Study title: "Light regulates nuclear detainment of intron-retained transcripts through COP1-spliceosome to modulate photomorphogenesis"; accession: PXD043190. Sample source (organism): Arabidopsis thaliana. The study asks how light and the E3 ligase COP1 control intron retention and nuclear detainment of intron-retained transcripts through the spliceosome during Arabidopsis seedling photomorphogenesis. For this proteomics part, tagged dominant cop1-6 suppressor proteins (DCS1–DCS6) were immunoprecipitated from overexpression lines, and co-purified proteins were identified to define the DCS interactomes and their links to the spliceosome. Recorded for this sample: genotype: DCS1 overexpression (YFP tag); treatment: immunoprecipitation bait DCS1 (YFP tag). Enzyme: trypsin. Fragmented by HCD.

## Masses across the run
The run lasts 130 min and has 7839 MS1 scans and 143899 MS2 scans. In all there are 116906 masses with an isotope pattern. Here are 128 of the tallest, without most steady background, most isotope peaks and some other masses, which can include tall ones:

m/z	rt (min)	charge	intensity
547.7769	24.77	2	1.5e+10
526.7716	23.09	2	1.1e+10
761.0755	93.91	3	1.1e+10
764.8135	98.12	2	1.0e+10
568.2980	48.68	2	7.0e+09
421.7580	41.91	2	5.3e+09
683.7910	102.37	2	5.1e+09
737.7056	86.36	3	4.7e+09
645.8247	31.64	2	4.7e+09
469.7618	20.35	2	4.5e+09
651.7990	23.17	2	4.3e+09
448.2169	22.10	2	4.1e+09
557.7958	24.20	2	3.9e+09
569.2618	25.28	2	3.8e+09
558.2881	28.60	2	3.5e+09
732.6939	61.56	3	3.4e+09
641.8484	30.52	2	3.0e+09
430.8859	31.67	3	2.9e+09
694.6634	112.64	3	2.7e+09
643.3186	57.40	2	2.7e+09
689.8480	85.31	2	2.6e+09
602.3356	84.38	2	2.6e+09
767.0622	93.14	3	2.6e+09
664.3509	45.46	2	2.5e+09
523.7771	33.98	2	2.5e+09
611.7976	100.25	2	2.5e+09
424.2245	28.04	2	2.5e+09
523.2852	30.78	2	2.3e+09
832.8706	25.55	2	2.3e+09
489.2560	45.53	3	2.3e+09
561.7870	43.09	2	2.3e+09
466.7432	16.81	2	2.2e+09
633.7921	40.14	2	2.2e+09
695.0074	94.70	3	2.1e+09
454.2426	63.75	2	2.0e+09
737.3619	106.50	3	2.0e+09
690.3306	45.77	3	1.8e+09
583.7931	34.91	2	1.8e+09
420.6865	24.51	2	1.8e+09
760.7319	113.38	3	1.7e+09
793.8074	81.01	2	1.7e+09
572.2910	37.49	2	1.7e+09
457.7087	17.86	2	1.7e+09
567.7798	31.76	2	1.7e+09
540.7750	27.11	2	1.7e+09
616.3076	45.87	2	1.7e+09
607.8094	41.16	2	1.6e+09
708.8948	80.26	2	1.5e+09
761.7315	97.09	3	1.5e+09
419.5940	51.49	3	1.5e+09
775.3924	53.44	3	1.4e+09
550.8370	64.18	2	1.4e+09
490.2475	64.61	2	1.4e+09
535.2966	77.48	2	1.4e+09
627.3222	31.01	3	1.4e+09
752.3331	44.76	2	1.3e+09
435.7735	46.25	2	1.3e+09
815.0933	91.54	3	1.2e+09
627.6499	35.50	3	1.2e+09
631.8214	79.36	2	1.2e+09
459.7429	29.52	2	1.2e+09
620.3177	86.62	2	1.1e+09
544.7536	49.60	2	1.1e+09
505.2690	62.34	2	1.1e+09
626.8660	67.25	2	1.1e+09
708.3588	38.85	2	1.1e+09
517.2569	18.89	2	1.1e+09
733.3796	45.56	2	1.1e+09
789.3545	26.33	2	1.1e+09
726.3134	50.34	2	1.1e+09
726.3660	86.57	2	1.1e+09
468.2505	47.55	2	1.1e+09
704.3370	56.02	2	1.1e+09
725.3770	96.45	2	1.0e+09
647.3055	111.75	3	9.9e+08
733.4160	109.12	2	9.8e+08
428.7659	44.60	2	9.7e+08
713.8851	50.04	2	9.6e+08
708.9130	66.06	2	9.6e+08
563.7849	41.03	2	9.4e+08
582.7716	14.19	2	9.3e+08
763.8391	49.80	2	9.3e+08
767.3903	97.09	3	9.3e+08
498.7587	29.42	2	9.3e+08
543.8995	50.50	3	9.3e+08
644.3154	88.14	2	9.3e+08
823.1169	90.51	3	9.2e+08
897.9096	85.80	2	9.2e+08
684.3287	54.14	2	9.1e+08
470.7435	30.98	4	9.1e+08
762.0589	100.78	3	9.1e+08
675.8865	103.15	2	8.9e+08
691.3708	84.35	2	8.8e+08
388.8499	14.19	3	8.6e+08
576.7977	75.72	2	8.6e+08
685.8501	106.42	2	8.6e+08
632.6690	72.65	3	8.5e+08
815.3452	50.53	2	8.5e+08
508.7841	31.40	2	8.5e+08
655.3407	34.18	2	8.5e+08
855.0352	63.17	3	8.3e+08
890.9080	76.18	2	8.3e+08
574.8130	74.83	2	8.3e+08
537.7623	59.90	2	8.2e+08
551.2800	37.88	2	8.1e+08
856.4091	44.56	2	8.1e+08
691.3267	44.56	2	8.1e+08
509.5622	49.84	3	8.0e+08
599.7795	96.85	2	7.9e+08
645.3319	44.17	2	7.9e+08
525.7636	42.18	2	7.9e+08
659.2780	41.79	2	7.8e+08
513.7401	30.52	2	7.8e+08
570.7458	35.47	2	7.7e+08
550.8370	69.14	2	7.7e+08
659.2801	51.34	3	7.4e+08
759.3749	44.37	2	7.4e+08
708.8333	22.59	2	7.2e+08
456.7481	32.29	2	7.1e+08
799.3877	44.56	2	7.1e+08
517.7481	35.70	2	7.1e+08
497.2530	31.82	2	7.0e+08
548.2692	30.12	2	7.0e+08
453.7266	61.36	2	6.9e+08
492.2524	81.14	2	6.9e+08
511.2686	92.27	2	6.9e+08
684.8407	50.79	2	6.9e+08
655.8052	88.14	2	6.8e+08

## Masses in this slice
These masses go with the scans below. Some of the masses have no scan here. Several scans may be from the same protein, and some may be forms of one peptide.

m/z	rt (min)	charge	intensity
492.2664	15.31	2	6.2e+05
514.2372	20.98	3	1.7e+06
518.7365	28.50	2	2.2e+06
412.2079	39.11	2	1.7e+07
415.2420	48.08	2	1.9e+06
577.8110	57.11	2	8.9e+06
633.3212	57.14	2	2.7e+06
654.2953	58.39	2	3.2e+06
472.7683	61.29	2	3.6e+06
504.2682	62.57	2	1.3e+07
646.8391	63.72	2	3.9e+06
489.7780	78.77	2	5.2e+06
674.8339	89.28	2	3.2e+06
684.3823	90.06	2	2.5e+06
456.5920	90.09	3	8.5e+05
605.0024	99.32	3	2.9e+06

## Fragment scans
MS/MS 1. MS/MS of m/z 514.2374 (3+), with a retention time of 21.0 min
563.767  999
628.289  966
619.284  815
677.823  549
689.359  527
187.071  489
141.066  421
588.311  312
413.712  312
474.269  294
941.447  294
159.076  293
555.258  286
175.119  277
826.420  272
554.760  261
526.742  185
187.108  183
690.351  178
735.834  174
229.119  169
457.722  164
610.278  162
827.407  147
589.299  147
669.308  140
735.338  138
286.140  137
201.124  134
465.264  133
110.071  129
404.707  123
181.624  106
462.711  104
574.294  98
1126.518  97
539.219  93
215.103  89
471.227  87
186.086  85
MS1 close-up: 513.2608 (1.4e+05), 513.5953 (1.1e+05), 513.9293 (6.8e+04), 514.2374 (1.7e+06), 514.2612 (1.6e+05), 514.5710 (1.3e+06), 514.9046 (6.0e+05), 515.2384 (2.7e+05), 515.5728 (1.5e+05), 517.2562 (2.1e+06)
Fragment ions: 110.071 imm H, 159.076 a2, 175.119 y1, 186.086 internal GQ, 187.071 b2, 187.108 internal DV-CO, 201.124 internal VE-CO, 215.103 internal DV, 229.119 internal VE, 286.140 b3, 404.707 y7-H2O++, 413.712 y7++, 462.711 y8-NH3++, 471.227 y8++, 474.269 y4, 526.742 y9-NH3++, 554.760 y10-H2O++, 555.258 y10-NH3++, 563.767 y10++, 588.311 y5, 610.278 b12-H2O++, 619.284 b12++, 628.289 y11++, 669.308 y12-NH3++, 677.823 y12++, 689.359 y6, 735.338 y13++, 735.834 y13++ iso1, 826.420 y7, 941.447 y8, 1126.518 y10
Peptide: ADVEGQDHTNGIER
Match confidence: high
Lower-ranked matches: -

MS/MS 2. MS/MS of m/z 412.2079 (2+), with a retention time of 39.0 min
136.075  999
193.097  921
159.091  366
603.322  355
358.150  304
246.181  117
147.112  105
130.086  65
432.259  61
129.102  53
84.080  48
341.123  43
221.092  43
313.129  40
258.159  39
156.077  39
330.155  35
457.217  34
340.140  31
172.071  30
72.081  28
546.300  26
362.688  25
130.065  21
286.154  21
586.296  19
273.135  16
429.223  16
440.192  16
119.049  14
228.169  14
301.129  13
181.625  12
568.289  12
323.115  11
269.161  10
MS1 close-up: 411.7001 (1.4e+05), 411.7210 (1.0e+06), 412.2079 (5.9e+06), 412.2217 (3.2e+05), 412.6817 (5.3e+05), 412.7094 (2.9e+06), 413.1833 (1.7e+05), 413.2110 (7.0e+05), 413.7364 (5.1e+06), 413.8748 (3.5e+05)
Fragment ions: 72.081 imm V, 84.080 imm K-NH3, 129.102 y1-H2O, 130.086 y1-NH3, 136.075 imm Y, 147.112 y1, 159.091 imm W, 172.071 internal GN, 193.097 a2, 221.092 b2, 228.169 y2-H2O, 246.181 y2, 258.159 internal WV-CO, 273.135 internal NW-CO, 286.154 internal WV, 301.129 internal NW, 358.150 internal GNW, 432.259 y3, 457.217 internal GNWV, 546.300 y4, 586.296 y5-NH3, 603.322 y5
Peptide: GYGNWVK
Match confidence: high
Lower-ranked matches: -

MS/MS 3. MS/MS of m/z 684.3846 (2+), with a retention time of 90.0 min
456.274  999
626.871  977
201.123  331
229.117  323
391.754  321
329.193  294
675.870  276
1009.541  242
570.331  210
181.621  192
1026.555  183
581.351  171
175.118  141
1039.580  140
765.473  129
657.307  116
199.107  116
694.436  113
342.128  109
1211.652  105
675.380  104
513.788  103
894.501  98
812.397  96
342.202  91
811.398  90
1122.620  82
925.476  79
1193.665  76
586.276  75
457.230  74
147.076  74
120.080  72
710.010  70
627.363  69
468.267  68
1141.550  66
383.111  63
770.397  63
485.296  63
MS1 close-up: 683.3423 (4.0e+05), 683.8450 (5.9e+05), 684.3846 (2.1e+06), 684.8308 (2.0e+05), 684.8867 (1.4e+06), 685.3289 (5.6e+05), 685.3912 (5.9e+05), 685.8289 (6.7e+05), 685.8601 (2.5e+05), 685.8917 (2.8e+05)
Fragment ions: 175.118 y1, 201.123 a2, 229.117 b2, 329.193 y3, 342.202 b3, 391.754 y7++, 456.274 y8++, 457.230 b4, 468.267 y4-NH3, 485.296 y4, 513.788 y9++, 570.331 y10++, 581.351 y5-NH3, 586.276 b5, 626.871 y11++, 657.307 b6, 675.380 precursor-H2O++, 675.870 precursor-NH3++, 694.436 y6-NH3, 765.473 y7-NH3, 770.397 b7, 894.501 y8-NH3, 1009.541 y9-NH3, 1026.555 y9, 1039.580 b9, 1122.620 y10-NH3, 1193.665 b11
Peptide: DLLDEALLRPGR
Match confidence: high
Lower-ranked matches: -

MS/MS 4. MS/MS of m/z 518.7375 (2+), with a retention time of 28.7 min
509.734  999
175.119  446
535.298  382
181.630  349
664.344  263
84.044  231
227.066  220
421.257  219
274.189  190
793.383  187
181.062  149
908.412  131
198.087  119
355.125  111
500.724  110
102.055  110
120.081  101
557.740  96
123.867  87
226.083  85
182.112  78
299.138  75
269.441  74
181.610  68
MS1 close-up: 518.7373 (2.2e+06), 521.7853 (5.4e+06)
Fragment ions: 84.044 imm E-H2O, 102.055 imm E, 120.081 imm F, 175.119 y1, 226.083 b2-H2O, 227.066 b2-NH3, 274.189 y2, 355.125 b3-H2O, 421.257 y3, 509.734 precursor-H2O++, 535.298 y4, 664.344 y5, 793.383 y6, 908.412 y7
Peptide: QDEENFVR
Match confidence: high
Lower-ranked matches: -

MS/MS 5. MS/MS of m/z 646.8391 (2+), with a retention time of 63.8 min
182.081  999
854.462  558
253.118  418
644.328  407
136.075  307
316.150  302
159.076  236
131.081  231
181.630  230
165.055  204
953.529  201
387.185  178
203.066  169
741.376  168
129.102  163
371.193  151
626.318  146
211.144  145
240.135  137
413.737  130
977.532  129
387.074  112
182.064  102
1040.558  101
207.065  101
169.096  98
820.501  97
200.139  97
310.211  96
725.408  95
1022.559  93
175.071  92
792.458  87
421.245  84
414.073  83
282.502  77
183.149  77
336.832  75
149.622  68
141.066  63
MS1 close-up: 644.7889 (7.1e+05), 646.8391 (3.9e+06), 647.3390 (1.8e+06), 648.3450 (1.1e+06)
Fragment ions: 131.081 internal SA-CO, 136.075 imm Y, 141.066 internal SA-H2O, 159.076 internal SA, 175.071 a2, 182.081 y1, 183.149 internal PI-CO, 200.139 internal AK, 203.066 b2, 211.144 internal PI, 253.118 y2, 310.211 internal PIV, 316.150 b3, 371.193 b7++, 387.185 b4, 626.318 b6-H2O, 644.328 b6, 741.376 b7, 854.462 b8, 953.529 b9, 977.532 y9, 1022.559 b10-H2O, 1040.558 b10
Peptide: SDIAKEPIVSAY
Match confidence: high
Lower-ranked matches: -

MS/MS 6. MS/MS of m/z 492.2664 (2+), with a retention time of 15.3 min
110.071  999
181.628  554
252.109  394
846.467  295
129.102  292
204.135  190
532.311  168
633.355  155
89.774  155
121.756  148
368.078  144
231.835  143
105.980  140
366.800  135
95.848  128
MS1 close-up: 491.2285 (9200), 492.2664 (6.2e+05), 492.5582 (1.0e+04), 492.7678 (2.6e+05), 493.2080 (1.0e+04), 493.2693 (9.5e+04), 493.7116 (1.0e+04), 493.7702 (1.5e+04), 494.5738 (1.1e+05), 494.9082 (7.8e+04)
Fragment ions: 110.071 imm H, 129.102 y1-H2O, 204.135 y2, 252.109 b2, 532.311 y6, 633.355 y7, 846.467 y9
Peptide: HNVTLGGTGK
Match confidence: high
Lower-ranked matches: -

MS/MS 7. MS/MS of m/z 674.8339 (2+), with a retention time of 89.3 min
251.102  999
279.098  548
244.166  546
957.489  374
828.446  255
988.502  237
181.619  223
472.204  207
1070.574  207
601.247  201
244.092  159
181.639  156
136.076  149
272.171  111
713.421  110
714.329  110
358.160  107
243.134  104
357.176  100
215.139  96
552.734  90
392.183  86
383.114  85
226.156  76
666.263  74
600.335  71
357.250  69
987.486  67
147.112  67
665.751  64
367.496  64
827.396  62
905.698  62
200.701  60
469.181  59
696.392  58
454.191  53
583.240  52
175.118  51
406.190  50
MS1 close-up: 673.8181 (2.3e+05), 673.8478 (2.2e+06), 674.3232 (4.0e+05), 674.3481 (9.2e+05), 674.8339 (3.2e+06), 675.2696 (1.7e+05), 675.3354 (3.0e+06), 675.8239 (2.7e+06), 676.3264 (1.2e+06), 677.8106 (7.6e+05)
Fragment ions: 136.076 imm Y, 147.112 y1, 215.139 internal LE-CO, 226.156 y2-H2O, 243.134 internal LE, 244.092 internal NE, 244.166 y2, 251.102 a2, 279.098 b2, 357.176 internal INE, 357.250 y3, 358.160 internal LED, 392.183 b3, 472.204 internal EDIN, 600.335 y5, 696.392 y6-NH3, 713.421 y6, 828.446 y7, 957.489 y8, 1070.574 y9
Peptide: DYLEDINEIPK
Match confidence: high
Lower-ranked matches: -

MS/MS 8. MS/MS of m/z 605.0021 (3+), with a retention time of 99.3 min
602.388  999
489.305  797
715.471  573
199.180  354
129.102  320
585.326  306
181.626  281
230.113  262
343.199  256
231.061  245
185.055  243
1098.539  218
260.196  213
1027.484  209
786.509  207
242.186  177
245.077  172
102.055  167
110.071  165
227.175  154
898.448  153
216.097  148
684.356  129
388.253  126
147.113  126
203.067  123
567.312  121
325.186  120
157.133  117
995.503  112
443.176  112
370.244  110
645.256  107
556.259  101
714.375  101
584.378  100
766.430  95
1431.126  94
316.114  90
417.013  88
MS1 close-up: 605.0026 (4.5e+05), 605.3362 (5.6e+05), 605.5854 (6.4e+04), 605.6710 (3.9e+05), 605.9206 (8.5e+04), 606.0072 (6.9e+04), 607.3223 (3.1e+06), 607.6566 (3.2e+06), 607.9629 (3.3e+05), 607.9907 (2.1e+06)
Fragment ions: 102.055 imm E, 129.102 y1-H2O, 147.113 y1, 199.180 internal LL-CO, 203.067 a2, 227.175 internal LL, 230.113 internal TQ, 231.061 b2, 242.186 y2-H2O, 245.077 internal DE, 260.196 y2, 316.114 internal DEA, 325.186 internal LTQ-H2O, 343.199 internal LTQ, 370.244 y3-H2O, 388.253 y3, 443.176 internal PTDE, 489.305 y4, 567.312 b5-H2O, 584.378 y5-H2O, 585.326 b5, 602.388 y5, 715.471 y6, 786.509 y7, 898.448 b8, 1027.484 b9, 1098.539 b10
Peptide: DDLKLPTDEALLTQLK
Match confidence: high
Lower-ranked matches: -

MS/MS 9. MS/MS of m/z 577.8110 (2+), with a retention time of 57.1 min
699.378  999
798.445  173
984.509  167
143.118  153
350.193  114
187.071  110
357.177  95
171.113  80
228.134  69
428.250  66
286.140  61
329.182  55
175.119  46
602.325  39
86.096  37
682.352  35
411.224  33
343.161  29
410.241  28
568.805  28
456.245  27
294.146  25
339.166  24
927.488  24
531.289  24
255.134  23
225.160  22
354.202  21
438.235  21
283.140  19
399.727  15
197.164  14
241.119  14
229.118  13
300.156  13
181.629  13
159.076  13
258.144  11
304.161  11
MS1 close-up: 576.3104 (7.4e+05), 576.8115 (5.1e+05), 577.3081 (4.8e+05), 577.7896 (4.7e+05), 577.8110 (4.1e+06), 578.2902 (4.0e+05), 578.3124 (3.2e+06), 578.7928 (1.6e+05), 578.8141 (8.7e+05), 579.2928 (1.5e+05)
Fragment ions: 86.096 imm L/I, 143.118 a2, 159.076 internal GE-CO, 171.113 b2, 175.119 y1, 187.071 internal GE, 228.134 b3, 229.118 internal EV, 283.140 internal PAN, 286.140 internal GEV, 300.156 internal LGE, 304.161 y2, 329.182 a4, 339.166 b4-H2O, 350.193 y6++, 357.177 b4, 399.727 y7++, 428.250 a5, 438.235 b5-H2O, 456.245 b5, 531.289 y4, 568.805 precursor-H2O++, 602.325 y5, 682.352 y6-NH3, 699.378 y6, 798.445 y7, 927.488 y8, 984.509 y9
Peptide: GLGEVPANLER
Match confidence: high
Lower-ranked matches: -

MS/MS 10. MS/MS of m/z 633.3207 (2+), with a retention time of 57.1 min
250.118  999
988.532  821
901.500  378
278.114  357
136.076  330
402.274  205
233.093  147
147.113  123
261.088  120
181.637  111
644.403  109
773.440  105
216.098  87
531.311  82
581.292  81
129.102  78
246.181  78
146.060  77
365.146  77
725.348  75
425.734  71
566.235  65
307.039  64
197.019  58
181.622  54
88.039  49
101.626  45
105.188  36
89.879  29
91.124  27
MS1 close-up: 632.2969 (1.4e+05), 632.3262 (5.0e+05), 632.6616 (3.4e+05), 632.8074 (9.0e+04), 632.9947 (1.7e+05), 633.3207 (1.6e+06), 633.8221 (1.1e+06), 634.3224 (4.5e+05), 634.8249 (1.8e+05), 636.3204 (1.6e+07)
Fragment ions: 129.102 y1-H2O, 136.076 imm Y, 147.113 y1, 216.098 internal SGA, 246.181 y2, 250.118 a2, 261.088 b2-NH3, 278.114 b2, 365.146 b3, 402.274 y4, 531.311 y5, 644.403 y6, 773.440 y7, 901.500 y9, 988.532 y10
Peptide: NYSGAELEGVVK
Match confidence: high
Lower-ranked matches: -

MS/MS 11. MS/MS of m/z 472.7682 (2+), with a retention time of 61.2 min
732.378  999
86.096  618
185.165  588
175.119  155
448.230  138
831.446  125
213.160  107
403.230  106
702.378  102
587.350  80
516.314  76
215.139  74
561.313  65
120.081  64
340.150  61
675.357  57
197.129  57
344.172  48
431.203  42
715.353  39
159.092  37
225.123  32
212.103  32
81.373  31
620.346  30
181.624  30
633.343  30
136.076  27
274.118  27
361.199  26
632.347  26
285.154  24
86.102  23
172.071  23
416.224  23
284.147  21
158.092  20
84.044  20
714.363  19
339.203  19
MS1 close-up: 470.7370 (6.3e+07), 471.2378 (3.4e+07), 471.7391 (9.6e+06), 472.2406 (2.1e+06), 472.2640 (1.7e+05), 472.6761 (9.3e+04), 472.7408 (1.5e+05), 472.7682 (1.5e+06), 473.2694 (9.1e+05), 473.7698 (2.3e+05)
Fragment ions: 86.096 imm L/I, 158.092 y1-NH3, 159.092 imm W, 172.071 internal GN, 175.119 y1, 185.165 a2, 213.160 b2, 274.118 internal SW, 285.154 internal GNI, 344.172 y2-NH3, 361.199 y2, 416.224 y7++, 431.203 y3-NH3, 448.230 y3, 561.313 y4, 675.357 y5, 714.363 y6-H2O, 715.353 y6-NH3, 732.378 y6, 831.446 y7
Peptide: LVGNISWR
Match confidence: high
Lower-ranked matches: -

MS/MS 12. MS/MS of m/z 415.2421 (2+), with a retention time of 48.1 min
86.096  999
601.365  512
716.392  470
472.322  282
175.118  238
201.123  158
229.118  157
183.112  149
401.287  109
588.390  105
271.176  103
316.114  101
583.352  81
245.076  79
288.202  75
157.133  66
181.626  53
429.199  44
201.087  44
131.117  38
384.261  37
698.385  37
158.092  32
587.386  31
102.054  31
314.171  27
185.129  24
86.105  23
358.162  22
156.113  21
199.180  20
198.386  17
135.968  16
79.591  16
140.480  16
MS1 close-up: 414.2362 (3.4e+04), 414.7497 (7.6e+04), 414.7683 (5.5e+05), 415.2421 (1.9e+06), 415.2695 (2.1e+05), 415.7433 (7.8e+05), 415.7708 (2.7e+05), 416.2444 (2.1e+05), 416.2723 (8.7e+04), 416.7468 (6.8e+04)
Fragment ions: 86.096 imm L/I, 102.054 imm E, 157.133 internal AL-CO, 158.092 y1-NH3, 175.118 y1, 185.129 internal AL, 201.087 internal EA, 201.123 a2, 229.118 b2, 245.076 internal DE, 271.176 y2-NH3, 288.202 y2, 314.171 internal EAL, 316.114 internal DEA, 358.162 b3, 384.261 y3-NH3, 401.287 y3, 429.199 b4, 472.322 y4, 583.352 y5-H2O, 601.365 y5, 698.385 y6-H2O, 716.392 y6
Peptide: LDEALLR
Match confidence: medium
Lower-ranked matches: LDEAILR (very low); LDEAIIR (very low)
I/L variants: identical fragment masses.

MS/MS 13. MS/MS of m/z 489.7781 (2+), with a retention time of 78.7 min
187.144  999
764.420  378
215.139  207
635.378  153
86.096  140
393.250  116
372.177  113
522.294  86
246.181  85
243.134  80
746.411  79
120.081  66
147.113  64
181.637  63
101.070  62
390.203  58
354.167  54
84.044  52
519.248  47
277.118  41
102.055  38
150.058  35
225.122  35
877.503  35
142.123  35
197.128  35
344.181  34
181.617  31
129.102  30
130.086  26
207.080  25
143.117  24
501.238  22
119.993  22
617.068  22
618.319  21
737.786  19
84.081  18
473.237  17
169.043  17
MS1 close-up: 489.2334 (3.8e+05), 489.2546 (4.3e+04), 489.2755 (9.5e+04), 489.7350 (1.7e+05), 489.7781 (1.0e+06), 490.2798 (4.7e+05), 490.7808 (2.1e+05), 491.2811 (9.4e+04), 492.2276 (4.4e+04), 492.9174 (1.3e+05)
Fragment ions: 84.044 imm E-H2O, 84.081 imm K-NH3, 86.096 imm L/I, 102.055 imm E, 120.081 imm F, 129.102 y1-H2O, 130.086 y1-NH3, 147.113 y1, 187.144 a2, 197.128 b2-H2O, 215.139 b2, 225.122 internal LE-H2O, 243.134 internal LE, 246.181 y2, 277.118 internal EF, 344.181 b3, 354.167 internal ELE-H2O, 372.177 internal ELE, 390.203 internal LEF, 393.250 y3, 519.248 internal ELEF, 522.294 y4, 635.378 y5, 746.411 y6-H2O, 764.420 y6, 877.503 y7
Peptide: TLELEFVK
Match confidence: high
Lower-ranked matches: -

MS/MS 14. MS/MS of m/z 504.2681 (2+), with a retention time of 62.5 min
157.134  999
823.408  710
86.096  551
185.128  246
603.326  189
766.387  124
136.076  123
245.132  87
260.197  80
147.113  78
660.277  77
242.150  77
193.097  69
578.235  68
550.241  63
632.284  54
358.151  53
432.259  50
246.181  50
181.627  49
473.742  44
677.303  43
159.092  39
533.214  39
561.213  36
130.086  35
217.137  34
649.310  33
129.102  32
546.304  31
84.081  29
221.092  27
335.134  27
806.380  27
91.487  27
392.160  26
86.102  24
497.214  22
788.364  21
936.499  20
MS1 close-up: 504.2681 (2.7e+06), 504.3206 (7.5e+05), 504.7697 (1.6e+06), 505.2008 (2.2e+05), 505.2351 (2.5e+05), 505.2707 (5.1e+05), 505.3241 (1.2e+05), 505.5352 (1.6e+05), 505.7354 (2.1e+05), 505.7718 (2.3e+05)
Relative to scan 2, the neutral mass is about 184.12 Da heavier. Recurring here: scan 2's y1, y2, y3, y4 and y5.
Fragment ions: 84.081 imm K-NH3, 86.096 imm L/I, 129.102 y1-H2O, 130.086 y1-NH3, 136.076 imm Y, 147.113 y1, 157.134 a2, 159.092 imm W, 185.128 b2, 193.097 internal GY-CO, 221.092 internal GY, 242.150 b3, 246.181 y2, 335.134 internal YGN, 358.151 internal GNW, 392.160 internal GYGN, 432.259 y3, 546.304 y4, 603.326 y5, 766.387 y6, 806.380 y7-NH3, 823.408 y7, 936.499 y8
Peptide: ALGYGNWVK
Match confidence: high
Lower-ranked matches: -

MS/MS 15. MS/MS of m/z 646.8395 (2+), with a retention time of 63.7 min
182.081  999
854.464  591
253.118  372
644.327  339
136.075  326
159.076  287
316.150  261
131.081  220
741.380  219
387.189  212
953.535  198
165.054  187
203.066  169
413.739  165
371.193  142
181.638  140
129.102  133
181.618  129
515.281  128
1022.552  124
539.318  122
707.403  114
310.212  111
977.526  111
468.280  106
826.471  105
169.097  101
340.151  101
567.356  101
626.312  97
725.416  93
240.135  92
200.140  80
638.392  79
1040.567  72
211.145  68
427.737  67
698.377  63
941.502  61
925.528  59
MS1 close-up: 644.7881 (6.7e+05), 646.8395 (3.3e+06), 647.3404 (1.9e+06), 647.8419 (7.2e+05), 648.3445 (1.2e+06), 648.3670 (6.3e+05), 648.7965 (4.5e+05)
The same precursor as scan 5 and at about the same time. Recurring here: scan 5's b7, b7++, b8, b9, b10, y1, y2 and y9.
Fragment ions: 131.081 internal SA-CO, 136.075 imm Y, 159.076 internal SA, 182.081 y1, 200.140 internal AK, 203.066 b2, 211.145 internal PI, 253.118 y2, 310.212 internal PIV, 316.150 b3, 340.151 y3, 371.193 b7++, 387.189 b4, 427.737 b8++, 468.280 internal KEPI, 515.281 b5, 626.312 b6-H2O, 644.327 b6, 741.380 b7, 826.471 a8, 854.464 b8, 953.535 b9, 977.526 y9, 1022.552 b10-H2O, 1040.567 b10
Peptide: SDIAKEPIVSAY
Match confidence: high
Lower-ranked matches: -

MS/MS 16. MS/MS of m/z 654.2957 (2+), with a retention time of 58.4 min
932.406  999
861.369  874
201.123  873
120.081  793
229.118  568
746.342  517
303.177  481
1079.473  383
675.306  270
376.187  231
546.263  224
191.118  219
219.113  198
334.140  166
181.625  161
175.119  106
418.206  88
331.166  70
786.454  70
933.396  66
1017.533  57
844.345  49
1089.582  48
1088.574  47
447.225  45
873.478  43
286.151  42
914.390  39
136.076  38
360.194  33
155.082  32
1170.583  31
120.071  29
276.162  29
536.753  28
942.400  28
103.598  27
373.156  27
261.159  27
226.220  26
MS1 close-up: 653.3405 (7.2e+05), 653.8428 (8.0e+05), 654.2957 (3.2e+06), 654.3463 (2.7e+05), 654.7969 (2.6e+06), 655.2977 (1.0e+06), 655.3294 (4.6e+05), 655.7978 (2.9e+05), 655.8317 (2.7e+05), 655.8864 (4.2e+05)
Fragment ions: 120.081 imm F, 175.119 y1, 191.118 internal FA-CO, 201.123 a2, 219.113 internal FA, 229.118 b2, 261.159 internal LF, 286.151 y2-NH3, 303.177 y2, 334.140 internal FAD, 376.187 b3, 418.206 y3, 447.225 b4, 546.263 y4, 675.306 y5, 746.342 y6, 844.345 y7-NH3, 861.369 y7, 914.390 y8-H2O, 932.406 y8, 1079.473 y9
Peptide: DLFADAEQDQR
Match confidence: high
Lower-ranked matches: -

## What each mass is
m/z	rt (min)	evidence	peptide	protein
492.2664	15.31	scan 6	HNVTLGGTGK	SAT3
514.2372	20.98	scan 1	ADVEGQDHTNGIER	NSF
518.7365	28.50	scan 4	QDEENFVR	VDE1
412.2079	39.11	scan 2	GYGNWVK	LHCA1
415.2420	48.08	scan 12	LDEALLR (I or L uncertain)	NSF
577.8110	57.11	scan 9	GLGEVPANLER	LHCA1
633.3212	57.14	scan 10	NYSGAELEGVVK	NSF
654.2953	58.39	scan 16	DLFADAEQDQR	NSF
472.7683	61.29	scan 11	LVGNISWR	VDE1
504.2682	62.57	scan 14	ALGYGNWVK	LHCA1
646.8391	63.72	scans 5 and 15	SDIAKEPIVSAY	SAT3
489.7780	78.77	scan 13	TLELEFVK	NSF
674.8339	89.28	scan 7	DYLEDINEIPK	SQS1
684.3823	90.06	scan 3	DLLDEALLRPGR	NSF
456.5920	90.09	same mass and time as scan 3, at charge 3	DLLDEALLRPGR	NSF
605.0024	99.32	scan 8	DDLKLPTDEALLTQLK	ELF5A-3

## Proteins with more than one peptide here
- Scans 1, 3, 10, 12, 13 and 16: 6 peptides of Vesicle-fusing ATPase (NSF, Q9M0Y8). These scans cover residues 104-111, 159-172, 301-311, 374-385 and 432-443 of its 742 residues.
- Scans 2, 9 and 14: 3 peptides of Chlorophyll a-b binding protein 6, chloroplastic (LHCA1, Q01667). These scans cover residues 72-82 and 106-114 of its 241 residues.
- Scans 4 and 11: 2 peptides of Violaxanthin de-epoxidase, chloroplastic (VDE1, Q39249). These scans cover residues 244-251 and 421-428 of its 462 residues.
- Scans 5, 6 and 15: 2 peptides of Serine acetyltransferase 3, mitochondrial (SAT3, Q39218). These scans cover residues 135-146 and 294-303 of its 391 residues.